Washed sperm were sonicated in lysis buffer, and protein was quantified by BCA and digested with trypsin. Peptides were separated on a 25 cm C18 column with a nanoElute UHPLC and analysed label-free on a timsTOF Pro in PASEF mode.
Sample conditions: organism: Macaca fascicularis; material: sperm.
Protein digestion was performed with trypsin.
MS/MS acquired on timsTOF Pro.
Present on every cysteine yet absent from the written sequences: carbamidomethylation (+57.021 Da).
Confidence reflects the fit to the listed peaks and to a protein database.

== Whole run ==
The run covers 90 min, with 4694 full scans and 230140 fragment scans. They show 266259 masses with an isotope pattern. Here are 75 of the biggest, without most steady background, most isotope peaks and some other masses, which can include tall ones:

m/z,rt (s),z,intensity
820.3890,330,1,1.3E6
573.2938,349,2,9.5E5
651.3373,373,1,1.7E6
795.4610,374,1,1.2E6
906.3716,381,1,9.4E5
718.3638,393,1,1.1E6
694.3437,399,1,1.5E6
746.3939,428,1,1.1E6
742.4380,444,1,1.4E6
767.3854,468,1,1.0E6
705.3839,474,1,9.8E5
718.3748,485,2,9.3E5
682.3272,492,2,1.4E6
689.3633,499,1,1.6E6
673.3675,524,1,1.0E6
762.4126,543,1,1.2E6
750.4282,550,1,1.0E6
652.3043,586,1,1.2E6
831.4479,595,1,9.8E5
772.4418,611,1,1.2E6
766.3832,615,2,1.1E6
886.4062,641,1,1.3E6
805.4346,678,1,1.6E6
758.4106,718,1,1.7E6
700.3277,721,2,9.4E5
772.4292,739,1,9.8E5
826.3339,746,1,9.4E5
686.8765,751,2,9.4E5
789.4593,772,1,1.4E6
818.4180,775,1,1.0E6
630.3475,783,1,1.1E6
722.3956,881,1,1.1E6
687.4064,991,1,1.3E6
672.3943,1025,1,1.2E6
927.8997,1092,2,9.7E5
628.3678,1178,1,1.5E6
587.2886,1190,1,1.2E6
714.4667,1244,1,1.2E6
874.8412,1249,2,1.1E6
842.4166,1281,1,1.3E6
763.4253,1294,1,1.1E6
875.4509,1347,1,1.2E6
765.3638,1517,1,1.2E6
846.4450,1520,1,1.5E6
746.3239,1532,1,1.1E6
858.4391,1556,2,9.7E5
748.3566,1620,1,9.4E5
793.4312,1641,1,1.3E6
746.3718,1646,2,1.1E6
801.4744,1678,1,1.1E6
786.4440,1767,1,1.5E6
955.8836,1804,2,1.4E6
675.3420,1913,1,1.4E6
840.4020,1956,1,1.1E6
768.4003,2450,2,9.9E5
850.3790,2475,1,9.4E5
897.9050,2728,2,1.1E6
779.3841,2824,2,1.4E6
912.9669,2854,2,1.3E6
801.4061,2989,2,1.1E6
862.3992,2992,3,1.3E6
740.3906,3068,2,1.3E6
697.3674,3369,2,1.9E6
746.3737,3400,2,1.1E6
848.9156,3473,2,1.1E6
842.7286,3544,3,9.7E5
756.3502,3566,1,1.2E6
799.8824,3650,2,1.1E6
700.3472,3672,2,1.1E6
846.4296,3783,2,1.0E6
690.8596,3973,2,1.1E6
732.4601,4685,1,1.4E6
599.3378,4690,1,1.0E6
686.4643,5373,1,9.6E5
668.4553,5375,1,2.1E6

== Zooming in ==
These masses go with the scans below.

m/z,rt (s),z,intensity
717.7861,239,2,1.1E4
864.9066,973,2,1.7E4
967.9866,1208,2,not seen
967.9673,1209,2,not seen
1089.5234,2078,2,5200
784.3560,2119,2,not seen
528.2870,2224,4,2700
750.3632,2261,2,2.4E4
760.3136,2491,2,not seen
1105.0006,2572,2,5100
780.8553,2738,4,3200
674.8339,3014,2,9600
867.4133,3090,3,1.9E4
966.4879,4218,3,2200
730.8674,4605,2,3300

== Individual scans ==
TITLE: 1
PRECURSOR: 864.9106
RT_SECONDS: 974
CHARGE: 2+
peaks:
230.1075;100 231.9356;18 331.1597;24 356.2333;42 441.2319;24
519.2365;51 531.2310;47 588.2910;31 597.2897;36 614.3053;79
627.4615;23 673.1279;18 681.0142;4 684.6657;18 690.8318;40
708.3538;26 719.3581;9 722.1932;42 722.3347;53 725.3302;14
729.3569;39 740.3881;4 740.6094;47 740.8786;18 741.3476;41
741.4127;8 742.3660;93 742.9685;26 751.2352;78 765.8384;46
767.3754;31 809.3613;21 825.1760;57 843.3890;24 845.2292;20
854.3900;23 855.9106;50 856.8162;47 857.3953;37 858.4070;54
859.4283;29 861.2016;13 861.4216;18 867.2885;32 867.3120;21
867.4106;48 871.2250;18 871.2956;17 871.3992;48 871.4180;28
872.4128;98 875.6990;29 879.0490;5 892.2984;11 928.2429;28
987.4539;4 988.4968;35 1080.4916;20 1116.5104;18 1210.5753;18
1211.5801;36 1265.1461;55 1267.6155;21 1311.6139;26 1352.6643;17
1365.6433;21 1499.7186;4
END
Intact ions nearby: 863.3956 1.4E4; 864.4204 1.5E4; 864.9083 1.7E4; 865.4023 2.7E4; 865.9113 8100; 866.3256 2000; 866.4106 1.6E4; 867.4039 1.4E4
Matches: {"QKVEEQEPELTSTPN": "99%"}
Explained peaks: 230.11 is y2, 331.16 is y3, 519.24 is y5, 858.41 is y8, 987.45 is y9, 356.23 is b3, 614.31 is b5, 742.37 is b6, 871.42 is b7, 1210.58 is b10, 1311.61 is b11, 1499.72 is b13, 597.29 is b5-NH3, 725.33 is b6-NH3, 854.39 is b7-NH3, 1080.49 is b9-NH3, 690.83 is b12-H2O++, 741.35 is b13-H2O++, 855.91 is precursor-H2O++, 441.23 is internal PELT

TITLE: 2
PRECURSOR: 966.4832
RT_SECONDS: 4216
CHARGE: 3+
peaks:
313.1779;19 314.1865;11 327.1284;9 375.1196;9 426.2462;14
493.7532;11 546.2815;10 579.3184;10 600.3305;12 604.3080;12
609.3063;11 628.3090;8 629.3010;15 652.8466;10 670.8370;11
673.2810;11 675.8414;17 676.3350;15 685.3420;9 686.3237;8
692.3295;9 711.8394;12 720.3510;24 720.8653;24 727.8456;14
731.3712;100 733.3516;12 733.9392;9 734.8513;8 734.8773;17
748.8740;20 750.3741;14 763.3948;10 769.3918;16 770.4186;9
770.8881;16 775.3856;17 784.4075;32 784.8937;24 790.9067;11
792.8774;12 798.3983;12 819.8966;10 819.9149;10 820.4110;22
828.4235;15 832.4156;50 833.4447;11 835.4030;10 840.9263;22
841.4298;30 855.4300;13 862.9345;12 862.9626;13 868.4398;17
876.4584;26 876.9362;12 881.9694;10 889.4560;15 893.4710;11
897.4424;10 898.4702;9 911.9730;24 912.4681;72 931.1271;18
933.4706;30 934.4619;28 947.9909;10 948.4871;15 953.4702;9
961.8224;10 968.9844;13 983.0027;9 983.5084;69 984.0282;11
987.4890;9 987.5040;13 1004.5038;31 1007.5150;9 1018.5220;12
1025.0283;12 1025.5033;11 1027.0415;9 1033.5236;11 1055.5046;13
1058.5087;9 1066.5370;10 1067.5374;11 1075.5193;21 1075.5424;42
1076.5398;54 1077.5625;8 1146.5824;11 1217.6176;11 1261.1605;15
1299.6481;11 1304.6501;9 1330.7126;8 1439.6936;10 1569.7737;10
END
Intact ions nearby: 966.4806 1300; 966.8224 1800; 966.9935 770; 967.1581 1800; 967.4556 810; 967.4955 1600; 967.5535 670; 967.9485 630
Matches: {"TYNPQSHIISGGLAGALAAAATTPLDVCK": "90%"}
Explained peaks: 731.37 is y6, 832.42 is y7, 933.47 is y8, 1004.50 is y9, 1075.54 is y10, 1146.58 is y11, 1217.62 is y12, 609.31 is y12++, 1330.71 is y13, 628.31 is b12++, 748.87 is b15++, 784.41 is b16++, 840.93 is b17++, 876.46 is b18++, 911.97 is b19++, 983.00 is b21++, 1033.52 is b22++, 987.49 is y9-NH3, 493.75 is y9-H2O++, 1058.51 is y10-NH3, 720.87 is y15-H2O++, 1027.04 is y22-NH3++, 673.28 is b6-H2O, 675.84 is b13-H2O++, 676.34 is b13-NH3++, 775.39 is b16-H2O++, 1025.03 is b22-NH3++, 841.43 is b17++ isotope, 1076.54 is y10 isotope

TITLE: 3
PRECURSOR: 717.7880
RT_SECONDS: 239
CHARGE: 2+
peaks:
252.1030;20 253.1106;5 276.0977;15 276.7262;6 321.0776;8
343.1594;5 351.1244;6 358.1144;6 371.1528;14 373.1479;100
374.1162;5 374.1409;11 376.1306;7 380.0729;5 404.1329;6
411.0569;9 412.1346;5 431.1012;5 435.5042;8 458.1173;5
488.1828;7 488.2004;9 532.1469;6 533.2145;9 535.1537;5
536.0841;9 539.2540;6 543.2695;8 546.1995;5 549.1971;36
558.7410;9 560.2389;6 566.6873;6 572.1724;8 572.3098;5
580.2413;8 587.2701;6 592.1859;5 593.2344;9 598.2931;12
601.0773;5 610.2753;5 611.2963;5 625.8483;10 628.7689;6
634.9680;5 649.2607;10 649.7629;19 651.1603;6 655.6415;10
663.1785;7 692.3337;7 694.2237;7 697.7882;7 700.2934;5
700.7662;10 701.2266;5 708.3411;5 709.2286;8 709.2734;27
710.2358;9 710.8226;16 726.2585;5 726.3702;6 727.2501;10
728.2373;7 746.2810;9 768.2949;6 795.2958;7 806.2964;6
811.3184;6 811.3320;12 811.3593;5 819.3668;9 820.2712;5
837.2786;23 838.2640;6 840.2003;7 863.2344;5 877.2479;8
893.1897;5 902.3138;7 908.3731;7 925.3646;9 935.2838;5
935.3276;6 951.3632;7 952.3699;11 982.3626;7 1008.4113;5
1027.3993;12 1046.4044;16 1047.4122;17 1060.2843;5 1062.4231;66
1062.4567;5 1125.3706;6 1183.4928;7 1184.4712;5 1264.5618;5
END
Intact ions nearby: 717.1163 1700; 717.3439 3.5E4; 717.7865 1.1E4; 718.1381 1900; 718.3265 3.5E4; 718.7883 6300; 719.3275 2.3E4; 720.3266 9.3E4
Matches: {"HNHCCQPKPPC": "99%"}
Explained peaks: 276.10 is y2, 373.15 is y3, 598.29 is y5, 726.37 is y6, 1046.40 is y8, 1183.49 is y9, 649.26 is y10++, 252.10 is b2, 549.20 is b4, 709.23 is b5, 837.28 is b6, 1062.42 is b8, 580.24 is b9++, 628.77 is b10++, 371.15 is b3-H2O, 820.27 is b6-NH3, 709.27 is precursor-NH3++, 412.13 is internal NHC, 1047.41 is y8 isotope

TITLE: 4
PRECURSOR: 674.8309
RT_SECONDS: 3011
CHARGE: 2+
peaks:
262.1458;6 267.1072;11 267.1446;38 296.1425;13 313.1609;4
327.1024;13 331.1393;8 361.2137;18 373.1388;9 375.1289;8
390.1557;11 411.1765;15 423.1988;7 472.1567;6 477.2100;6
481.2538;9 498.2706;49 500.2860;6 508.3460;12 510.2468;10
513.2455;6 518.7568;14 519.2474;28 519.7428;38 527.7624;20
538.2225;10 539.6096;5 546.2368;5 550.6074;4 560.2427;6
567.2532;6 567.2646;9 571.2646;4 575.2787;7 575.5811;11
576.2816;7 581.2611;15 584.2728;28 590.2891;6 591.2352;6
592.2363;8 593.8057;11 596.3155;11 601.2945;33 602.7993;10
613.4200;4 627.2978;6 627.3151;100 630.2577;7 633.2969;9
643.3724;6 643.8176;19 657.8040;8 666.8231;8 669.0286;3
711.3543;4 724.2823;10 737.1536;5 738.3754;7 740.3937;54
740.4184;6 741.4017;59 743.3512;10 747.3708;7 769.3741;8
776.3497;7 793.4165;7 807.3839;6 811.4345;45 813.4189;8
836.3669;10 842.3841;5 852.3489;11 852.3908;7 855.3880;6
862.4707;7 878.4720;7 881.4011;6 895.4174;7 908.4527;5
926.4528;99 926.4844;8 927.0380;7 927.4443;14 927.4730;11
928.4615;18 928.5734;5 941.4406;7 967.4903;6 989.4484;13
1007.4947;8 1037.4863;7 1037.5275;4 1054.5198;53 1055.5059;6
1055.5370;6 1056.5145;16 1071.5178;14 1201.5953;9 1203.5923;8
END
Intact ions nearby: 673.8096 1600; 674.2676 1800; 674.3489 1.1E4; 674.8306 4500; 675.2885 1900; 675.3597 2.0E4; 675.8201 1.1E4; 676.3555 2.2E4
Matches: {"FFQDAIEHVSR": "99%"}
Explained peaks: 262.15 is y2, 361.21 is y3, 498.27 is y4, 627.32 is y5, 740.39 is y6, 811.43 is y7, 926.45 is y8, 1054.52 is y9, 527.76 is y9++, 1201.60 is y10, 601.29 is y10++, 423.20 is b3, 538.22 is b4, 481.25 is y4-NH3, 793.42 is y7-H2O, 908.45 is y8-H2O, 1037.49 is y9-NH3, 518.76 is y9-H2O++, 519.25 is y9-NH3++, 592.24 is b5-NH3, 267.14 is a2

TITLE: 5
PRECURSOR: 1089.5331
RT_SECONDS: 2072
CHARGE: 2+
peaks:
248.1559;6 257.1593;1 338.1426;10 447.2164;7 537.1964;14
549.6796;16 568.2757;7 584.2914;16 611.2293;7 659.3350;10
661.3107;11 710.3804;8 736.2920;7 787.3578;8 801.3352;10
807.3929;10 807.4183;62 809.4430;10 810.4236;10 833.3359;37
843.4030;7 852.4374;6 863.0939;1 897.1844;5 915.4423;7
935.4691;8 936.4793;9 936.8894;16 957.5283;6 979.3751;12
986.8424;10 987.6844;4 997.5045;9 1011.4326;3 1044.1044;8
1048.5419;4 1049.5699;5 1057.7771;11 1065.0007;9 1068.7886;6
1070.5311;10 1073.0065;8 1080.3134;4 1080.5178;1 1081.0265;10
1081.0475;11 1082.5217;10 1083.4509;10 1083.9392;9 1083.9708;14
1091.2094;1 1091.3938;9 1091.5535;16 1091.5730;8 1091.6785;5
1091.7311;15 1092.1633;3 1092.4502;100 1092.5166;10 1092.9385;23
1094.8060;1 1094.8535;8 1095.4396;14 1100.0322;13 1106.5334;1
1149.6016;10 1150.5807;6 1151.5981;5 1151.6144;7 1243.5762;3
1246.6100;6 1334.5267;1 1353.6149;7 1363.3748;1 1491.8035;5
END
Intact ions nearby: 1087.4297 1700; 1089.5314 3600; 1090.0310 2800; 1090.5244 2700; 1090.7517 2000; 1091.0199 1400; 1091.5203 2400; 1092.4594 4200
Matches: {"QGASGGNTQEVTLQPGEYITK": "90%"}
Explained peaks: 248.16 is y2, 710.38 is y6, 807.42 is y7, 935.47 is y8, 1048.54 is y9, 1149.60 is y10, 801.34 is b9, 1243.58 is b13, 852.44 is y15-NH3++, 1011.43 is b11-H2O, 1353.61 is b14-H2O, 1080.52 is precursor-H2O++, 1081.03 is precursor-NH3++, 936.48 is y8 isotope

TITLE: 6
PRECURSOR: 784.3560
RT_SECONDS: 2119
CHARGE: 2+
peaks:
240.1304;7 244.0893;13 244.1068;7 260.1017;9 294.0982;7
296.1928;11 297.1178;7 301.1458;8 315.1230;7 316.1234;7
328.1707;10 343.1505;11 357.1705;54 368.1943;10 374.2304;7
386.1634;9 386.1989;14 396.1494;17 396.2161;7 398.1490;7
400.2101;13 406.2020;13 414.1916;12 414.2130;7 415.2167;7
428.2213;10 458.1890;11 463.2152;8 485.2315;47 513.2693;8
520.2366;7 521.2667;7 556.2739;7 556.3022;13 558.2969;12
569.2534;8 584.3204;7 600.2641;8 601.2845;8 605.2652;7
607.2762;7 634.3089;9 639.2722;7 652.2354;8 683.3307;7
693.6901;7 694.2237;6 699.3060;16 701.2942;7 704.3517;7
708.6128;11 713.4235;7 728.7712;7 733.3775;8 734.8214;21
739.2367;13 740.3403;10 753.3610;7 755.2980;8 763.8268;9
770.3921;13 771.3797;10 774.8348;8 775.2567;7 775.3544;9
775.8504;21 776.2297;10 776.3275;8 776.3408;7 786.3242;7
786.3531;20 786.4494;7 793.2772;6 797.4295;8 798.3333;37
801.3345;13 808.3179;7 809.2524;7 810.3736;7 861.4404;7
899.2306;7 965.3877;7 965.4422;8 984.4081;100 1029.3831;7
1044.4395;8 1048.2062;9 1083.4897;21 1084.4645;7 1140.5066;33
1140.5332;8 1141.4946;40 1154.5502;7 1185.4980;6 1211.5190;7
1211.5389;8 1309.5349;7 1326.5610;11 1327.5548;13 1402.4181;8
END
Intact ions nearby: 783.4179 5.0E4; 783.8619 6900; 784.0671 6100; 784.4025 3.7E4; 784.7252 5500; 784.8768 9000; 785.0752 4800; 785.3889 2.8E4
Matches: {"VAADAGVWDNYCVK": "99%"}
Explained peaks: 406.20 is y3, 683.33 is y5, 798.33 is y6, 984.41 is y7, 1083.49 is y8, 1140.51 is y9, 1211.54 is y10, 1326.56 is y11, 699.31 is y12++, 734.82 is y13++, 357.17 is b4, 428.22 is b5, 485.23 is b6, 770.39 is b8, 1309.53 is y11-NH3, 775.35 is precursor-H2O++, 775.85 is precursor-NH3++, 244.09 is internal DAG, 414.21 is internal AGVW, 1327.55 is y11 isotope

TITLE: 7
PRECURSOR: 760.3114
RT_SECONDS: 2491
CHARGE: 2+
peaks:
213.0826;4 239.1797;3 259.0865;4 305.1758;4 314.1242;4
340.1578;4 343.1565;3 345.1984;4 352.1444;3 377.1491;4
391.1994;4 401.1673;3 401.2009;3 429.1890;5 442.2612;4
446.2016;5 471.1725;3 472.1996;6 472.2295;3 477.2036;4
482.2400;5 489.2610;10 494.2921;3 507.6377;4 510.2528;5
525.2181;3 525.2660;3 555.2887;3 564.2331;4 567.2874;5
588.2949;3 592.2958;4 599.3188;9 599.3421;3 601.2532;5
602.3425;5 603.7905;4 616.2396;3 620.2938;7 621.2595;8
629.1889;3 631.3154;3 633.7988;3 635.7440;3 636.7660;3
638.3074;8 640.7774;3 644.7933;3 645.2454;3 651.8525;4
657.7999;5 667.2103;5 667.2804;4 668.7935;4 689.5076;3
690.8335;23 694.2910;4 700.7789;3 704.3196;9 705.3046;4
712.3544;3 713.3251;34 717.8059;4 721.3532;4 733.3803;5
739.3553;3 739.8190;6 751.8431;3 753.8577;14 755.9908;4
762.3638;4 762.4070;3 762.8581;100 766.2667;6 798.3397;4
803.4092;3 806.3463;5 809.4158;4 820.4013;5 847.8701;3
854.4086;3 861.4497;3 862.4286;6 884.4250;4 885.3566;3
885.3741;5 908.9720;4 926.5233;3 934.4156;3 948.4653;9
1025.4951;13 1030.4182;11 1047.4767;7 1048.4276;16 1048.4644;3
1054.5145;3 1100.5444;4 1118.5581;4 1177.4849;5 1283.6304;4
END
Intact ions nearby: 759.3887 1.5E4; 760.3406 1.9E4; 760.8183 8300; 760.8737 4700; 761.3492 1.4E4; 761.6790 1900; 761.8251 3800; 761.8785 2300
Matches: {"ASPSENNAGGGSPSSGSG": "25%", "anything else": "75%"}
Explained peaks: 1048.43 is y13, 1177.48 is y14, 343.16 is b4, 472.20 is b5, 885.37 is b10, 1030.42 is y13-H2O

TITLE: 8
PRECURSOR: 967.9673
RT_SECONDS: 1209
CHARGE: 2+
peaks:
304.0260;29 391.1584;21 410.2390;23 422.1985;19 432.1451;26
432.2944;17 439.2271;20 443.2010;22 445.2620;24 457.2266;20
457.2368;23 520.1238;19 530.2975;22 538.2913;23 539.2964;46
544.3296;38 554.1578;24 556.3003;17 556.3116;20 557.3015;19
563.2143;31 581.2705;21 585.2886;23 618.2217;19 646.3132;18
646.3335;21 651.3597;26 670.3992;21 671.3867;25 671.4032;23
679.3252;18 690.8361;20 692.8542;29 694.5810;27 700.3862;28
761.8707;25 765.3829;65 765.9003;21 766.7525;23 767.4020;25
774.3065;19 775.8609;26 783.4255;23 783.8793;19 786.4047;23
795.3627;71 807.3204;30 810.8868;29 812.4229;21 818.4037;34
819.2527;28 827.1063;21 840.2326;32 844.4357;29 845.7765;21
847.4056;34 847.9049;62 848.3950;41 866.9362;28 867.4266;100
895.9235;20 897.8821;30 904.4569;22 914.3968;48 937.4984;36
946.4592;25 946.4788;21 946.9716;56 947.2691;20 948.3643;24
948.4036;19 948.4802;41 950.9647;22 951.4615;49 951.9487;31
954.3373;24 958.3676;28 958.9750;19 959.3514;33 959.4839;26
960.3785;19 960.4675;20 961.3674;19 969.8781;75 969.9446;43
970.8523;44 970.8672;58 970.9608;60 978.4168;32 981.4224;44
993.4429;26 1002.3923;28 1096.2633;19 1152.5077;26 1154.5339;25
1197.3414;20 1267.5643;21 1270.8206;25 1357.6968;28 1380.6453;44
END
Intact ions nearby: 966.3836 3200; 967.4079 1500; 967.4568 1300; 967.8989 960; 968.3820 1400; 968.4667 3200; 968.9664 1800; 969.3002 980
Matches: {"IQQSVLNK[+43.0058]GESQYNQR": "40%", "anything else": "60%"}
Explained peaks: 795.36 is y6, 981.42 is y8, 1152.51 is y9, 847.41 is y14++, 457.24 is b4, 556.31 is b5, 783.43 is b7, 439.23 is b4-H2O, 538.29 is b5-H2O, 937.50 is b8-NH3, 958.98 is precursor-H2O++, 847.90 is y14++ isotope, 959.48 is precursor-H2O++ isotope

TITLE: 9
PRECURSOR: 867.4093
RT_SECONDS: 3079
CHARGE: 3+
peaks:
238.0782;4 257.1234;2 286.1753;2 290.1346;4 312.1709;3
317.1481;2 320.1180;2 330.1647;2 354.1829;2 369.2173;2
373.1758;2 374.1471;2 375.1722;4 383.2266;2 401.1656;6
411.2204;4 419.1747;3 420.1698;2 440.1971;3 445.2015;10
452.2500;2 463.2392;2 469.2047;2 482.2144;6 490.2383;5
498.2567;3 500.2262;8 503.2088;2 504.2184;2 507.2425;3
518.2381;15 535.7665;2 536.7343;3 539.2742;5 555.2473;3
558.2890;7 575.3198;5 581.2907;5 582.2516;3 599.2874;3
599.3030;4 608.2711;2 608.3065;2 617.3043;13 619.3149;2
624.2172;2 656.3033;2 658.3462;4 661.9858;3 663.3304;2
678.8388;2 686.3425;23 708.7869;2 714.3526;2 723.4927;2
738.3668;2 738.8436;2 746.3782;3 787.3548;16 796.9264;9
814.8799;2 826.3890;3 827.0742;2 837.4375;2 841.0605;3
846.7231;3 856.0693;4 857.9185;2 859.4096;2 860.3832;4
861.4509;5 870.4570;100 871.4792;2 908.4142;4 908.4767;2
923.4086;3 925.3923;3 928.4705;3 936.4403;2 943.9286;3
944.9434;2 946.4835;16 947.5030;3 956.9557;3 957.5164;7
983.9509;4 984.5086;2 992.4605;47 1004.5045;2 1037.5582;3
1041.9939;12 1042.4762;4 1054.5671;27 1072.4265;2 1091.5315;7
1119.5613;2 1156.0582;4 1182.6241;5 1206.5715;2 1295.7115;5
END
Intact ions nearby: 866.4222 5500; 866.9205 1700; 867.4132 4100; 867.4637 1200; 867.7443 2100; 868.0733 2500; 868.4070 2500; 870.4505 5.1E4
Matches: {"STTEVVPALDDLNSHVTCSVYHR": "90%"}
Explained peaks: 312.17 is y2, 908.41 is y15++, 943.93 is y16++, 992.46 is y17++, 1041.99 is y18++, 1091.53 is y19++, 1156.06 is y20++, 1206.57 is y21++, 290.13 is b3, 419.17 is b4, 518.24 is b5, 617.30 is b6, 714.35 is b7, 983.95 is y17-NH3++, 401.17 is b4-H2O, 500.23 is b5-H2O, 599.30 is b6-H2O, 330.16 is internal TEV

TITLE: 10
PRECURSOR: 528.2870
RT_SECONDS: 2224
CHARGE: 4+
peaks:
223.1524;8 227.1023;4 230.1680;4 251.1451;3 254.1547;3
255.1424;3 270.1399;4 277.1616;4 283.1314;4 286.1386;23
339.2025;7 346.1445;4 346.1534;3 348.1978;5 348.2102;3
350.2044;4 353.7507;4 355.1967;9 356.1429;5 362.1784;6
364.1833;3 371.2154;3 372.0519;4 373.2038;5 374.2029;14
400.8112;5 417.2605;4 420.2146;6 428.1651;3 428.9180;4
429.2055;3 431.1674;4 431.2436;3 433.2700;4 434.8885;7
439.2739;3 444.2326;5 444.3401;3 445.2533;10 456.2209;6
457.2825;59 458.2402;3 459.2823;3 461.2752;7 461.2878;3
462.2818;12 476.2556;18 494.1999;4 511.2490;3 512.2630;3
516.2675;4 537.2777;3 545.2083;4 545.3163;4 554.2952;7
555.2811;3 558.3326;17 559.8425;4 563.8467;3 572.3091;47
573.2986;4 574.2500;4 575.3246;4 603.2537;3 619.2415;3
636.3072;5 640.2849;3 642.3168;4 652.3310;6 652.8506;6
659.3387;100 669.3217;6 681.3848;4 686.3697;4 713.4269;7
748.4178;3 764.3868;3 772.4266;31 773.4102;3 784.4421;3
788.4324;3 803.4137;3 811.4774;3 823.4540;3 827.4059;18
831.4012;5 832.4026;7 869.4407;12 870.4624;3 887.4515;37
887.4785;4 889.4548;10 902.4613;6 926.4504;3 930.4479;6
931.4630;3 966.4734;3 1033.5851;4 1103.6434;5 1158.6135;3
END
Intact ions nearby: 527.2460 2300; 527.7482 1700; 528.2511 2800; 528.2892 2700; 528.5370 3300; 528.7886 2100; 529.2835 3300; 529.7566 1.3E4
Matches: {"HIPIPHIPQIHPEEVPEK": "90%"}
Explained peaks: 373.20 is y3, 827.41 is y7, 434.89 is y11+++, 251.15 is b2, 348.20 is b3, 461.29 is b4, 558.33 is b5, 1033.59 is b9, 355.20 is y3-H2O, 223.15 is a2

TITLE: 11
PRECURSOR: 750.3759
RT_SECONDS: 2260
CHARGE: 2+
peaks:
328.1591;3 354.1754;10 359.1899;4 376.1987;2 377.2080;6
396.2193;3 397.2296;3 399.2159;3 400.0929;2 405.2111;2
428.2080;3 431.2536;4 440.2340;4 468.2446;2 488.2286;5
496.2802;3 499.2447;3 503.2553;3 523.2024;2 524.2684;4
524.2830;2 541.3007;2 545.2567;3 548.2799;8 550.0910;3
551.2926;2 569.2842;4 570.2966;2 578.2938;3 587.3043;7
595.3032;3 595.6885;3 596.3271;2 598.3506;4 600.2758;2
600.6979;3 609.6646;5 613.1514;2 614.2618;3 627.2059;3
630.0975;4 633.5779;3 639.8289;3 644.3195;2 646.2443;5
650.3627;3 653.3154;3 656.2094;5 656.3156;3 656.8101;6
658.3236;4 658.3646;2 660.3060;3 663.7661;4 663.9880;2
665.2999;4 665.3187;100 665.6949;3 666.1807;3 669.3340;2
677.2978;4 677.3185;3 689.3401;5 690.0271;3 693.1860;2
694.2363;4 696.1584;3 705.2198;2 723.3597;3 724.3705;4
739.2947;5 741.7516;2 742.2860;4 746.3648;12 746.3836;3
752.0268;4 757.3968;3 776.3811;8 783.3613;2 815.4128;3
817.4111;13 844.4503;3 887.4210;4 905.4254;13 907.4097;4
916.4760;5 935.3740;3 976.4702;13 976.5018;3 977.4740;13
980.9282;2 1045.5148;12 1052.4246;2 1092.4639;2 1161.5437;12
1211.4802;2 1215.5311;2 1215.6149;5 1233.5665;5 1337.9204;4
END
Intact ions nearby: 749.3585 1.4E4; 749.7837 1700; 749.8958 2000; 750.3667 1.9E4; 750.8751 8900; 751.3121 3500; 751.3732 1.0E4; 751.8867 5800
Matches: {"GLPAGQAEVEMIER": "99%"}
Explained peaks: 548.28 is y4, 677.32 is y5, 776.38 is y6, 905.43 is y7, 976.47 is y8, 1161.54 is y10, 665.32 is y12++, 396.22 is b5, 524.28 is b6, 595.30 is b7, 724.37 is b8, 660.31 is y5-NH3, 887.42 is y7-H2O, 1215.53 is y11-NH3, 656.32 is y12-H2O++, 656.81 is y12-NH3++, 578.29 is b7-NH3, 496.28 is a6, 328.16 is internal AGQA, 354.18 is internal PAGQ, 428.21 is internal QAEV, 977.47 is y8 isotope

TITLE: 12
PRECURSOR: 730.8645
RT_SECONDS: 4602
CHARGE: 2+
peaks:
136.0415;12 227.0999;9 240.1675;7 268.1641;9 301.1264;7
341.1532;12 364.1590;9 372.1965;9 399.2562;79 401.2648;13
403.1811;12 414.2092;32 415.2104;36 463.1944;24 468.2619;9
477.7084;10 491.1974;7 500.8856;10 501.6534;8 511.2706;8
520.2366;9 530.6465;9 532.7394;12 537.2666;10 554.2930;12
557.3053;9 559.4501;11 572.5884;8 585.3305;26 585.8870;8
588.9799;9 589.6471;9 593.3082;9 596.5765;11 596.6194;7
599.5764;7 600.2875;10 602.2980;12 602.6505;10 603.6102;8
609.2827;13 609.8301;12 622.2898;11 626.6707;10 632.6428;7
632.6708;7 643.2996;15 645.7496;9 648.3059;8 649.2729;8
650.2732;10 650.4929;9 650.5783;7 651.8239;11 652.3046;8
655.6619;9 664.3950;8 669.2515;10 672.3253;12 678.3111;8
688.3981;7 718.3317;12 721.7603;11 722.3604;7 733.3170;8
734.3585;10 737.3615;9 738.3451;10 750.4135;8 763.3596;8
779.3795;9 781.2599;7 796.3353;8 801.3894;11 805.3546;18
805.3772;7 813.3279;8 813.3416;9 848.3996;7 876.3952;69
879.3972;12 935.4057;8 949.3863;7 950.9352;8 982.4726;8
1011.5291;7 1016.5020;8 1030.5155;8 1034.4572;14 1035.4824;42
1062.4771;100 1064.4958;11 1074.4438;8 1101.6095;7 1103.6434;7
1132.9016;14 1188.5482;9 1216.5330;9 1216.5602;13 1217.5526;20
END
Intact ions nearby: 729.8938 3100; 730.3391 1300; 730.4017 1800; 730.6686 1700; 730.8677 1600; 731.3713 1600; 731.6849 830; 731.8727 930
Matches: {"YHLPMYAWPGII": "99%"}
Explained peaks: 399.26 is y4, 585.33 is y5, 301.13 is b2, 414.21 is b3, 511.27 is b4, 805.38 is b6, 403.18 is b6++, 876.40 is b7, 1062.48 is b8, 1216.56 is b10, 848.40 is a7, 1188.55 is a10, 722.36 is precursor-NH3++, 268.16 is internal PGI, 463.19 is internal PMYA, 649.27 is internal PMYAW

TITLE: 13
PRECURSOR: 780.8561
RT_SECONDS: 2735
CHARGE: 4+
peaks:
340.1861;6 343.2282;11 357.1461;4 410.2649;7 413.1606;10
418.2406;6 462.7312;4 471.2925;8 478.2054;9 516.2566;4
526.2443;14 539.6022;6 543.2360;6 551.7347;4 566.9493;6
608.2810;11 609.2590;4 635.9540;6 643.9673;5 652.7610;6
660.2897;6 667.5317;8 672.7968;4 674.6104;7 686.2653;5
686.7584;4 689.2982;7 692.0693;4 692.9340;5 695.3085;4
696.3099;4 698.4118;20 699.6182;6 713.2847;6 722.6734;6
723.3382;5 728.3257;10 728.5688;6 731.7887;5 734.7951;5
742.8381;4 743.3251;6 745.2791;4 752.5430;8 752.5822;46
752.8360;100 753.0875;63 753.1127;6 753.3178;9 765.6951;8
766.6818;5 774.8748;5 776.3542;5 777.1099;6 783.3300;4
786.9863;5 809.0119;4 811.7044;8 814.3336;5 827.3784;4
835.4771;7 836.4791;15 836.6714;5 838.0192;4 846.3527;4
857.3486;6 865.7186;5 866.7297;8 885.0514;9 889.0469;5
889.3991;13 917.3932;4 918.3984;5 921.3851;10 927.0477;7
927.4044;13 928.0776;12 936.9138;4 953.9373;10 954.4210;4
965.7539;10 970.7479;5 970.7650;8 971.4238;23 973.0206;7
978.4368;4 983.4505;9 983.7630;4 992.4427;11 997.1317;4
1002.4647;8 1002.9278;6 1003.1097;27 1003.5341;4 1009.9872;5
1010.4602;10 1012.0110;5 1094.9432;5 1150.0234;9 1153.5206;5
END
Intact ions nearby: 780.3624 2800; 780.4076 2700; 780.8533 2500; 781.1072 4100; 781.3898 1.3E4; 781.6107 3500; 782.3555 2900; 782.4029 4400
Matches: {"LPEADYHEFLECAHEACNVHNLQPVK": "99%"}
Explained peaks: 343.23 is y3, 471.29 is y4, 698.41 is y6, 835.48 is y7, 418.24 is y7++, 539.60 is y14+++, 635.95 is y16+++, 1009.99 is y17++, 722.67 is y18+++, 765.70 is y19+++, 865.72 is y21+++, 970.77 is y24+++, 728.33 is y24++++, 1003.11 is y25+++, 752.58 is y25++++, 340.19 is b3, 526.24 is b5, 689.30 is b6, 478.21 is b8++, 551.73 is b9++, 608.28 is b10++, 672.80 is b11++, 752.84 is b12++, 921.39 is b15++, 846.35 is b21+++, 776.35 is precursor-H2O++++, 413.16 is internal PEAD, 713.28 is internal PEADYH

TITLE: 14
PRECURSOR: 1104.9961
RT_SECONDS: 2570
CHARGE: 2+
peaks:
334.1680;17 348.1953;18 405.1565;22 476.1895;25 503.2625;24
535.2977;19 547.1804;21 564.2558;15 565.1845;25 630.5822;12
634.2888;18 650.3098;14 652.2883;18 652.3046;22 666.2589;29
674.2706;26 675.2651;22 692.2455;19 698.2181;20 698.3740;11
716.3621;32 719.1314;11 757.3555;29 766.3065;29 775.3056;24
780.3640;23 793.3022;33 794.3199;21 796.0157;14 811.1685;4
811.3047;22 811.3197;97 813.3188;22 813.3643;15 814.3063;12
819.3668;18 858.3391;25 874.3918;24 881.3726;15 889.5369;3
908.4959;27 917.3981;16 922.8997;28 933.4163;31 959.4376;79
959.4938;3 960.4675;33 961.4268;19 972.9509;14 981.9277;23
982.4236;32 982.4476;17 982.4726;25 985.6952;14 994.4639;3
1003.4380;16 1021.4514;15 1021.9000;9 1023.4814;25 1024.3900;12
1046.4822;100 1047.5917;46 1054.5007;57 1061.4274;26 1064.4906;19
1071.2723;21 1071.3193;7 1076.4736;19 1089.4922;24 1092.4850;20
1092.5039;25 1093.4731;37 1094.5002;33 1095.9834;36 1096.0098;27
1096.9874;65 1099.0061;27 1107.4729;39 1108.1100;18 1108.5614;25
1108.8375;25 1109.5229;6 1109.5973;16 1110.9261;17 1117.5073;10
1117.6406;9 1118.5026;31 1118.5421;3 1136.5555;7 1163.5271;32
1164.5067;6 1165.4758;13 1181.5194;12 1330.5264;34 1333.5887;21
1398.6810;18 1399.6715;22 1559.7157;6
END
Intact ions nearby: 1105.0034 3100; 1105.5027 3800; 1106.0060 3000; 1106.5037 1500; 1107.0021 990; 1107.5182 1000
Matches: {"FVTTDSCPLAASTCYSSTLK": "90%"}
Explained peaks: 535.30 is y5, 698.37 is y6, 959.44 is y8, 1046.48 is y9, 1117.51 is y10, 1398.68 is y13, 981.93 is y18++, 348.20 is b3, 564.26 is b5, 811.32 is b7, 1021.45 is b9, 1092.50 is b10, 1163.53 is b11, 922.90 is y17-NH3++, 793.30 is b7-H2O, 1003.44 is b9-H2O, 1333.59 is b13-H2O, 1064.49 is a10, 1096.01 is precursor-H2O++, 405.16 is internal TTDS, 982.42 is y18++ isotope

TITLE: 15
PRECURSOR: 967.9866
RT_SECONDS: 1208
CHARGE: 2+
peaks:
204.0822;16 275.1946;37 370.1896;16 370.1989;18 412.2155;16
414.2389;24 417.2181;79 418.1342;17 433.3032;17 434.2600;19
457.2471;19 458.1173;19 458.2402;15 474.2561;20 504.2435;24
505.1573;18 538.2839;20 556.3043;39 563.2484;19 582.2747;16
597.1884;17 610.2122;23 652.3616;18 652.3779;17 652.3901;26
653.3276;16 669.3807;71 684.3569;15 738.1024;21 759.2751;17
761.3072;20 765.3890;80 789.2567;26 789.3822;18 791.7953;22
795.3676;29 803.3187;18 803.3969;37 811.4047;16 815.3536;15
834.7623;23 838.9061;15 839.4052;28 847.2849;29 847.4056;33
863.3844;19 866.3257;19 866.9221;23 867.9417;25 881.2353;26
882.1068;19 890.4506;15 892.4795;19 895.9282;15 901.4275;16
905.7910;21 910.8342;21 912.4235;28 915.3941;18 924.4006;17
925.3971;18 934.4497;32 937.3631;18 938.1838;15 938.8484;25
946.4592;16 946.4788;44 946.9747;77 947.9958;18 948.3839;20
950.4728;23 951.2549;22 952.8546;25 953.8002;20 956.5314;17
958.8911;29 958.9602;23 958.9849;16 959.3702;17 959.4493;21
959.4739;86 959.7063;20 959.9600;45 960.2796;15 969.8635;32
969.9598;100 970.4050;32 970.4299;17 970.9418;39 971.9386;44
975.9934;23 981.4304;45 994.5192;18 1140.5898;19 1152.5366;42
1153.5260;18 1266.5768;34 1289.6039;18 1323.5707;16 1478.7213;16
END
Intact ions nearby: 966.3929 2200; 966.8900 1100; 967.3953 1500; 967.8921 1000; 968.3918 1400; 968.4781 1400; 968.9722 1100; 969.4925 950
Matches: {"IQQSVLNK[+43.0058]GESQYNQR": "90%"}
Explained peaks: 417.22 is y3, 795.37 is y6, 924.40 is y7, 981.43 is y8, 1152.54 is y9, 1266.58 is y10, 1478.72 is y12, 847.41 is y14++, 370.20 is b3, 457.25 is b4, 556.30 is b5, 669.38 is b6, 1140.59 is b10, 563.25 is y4-NH3, 838.91 is y14-NH3++, 538.28 is b5-H2O, 652.36 is b6-NH3, 994.52 is b9-NH3, 958.98 is precursor-H2O++, 959.47 is precursor-NH3++, 839.41 is y14-NH3++ isotope, 925.40 is y7 isotope

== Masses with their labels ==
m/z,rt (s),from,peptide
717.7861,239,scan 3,HNHCCQPKPPC
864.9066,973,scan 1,QKVEEQEPELTSTPN
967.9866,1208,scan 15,IQQSVLNK[+43.0058]GESQYNQR
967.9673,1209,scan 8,IQQSVLNK[+43.0058]GESQYNQR (only a guess)
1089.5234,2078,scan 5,QGASGGNTQEVTLQPGEYITK
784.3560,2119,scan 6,VAADAGVWDNYCVK
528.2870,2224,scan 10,HIPIPHIPQIHPEEVPEK
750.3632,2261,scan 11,GLPAGQAEVEMIER
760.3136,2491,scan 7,ASPSENNAGGGSPSSGSG (only a guess)
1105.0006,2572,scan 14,FVTTDSCPLAASTCYSSTLK
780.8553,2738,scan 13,LPEADYHEFLECAHEACNVHNLQPVK
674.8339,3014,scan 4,FFQDAIEHVSR
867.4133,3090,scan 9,STTEVVPALDDLNSHVTCSVYHR
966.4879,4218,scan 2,TYNPQSHIISGGLAGALAAAATTPLDVCK
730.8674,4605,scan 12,YHLPMYAWPGII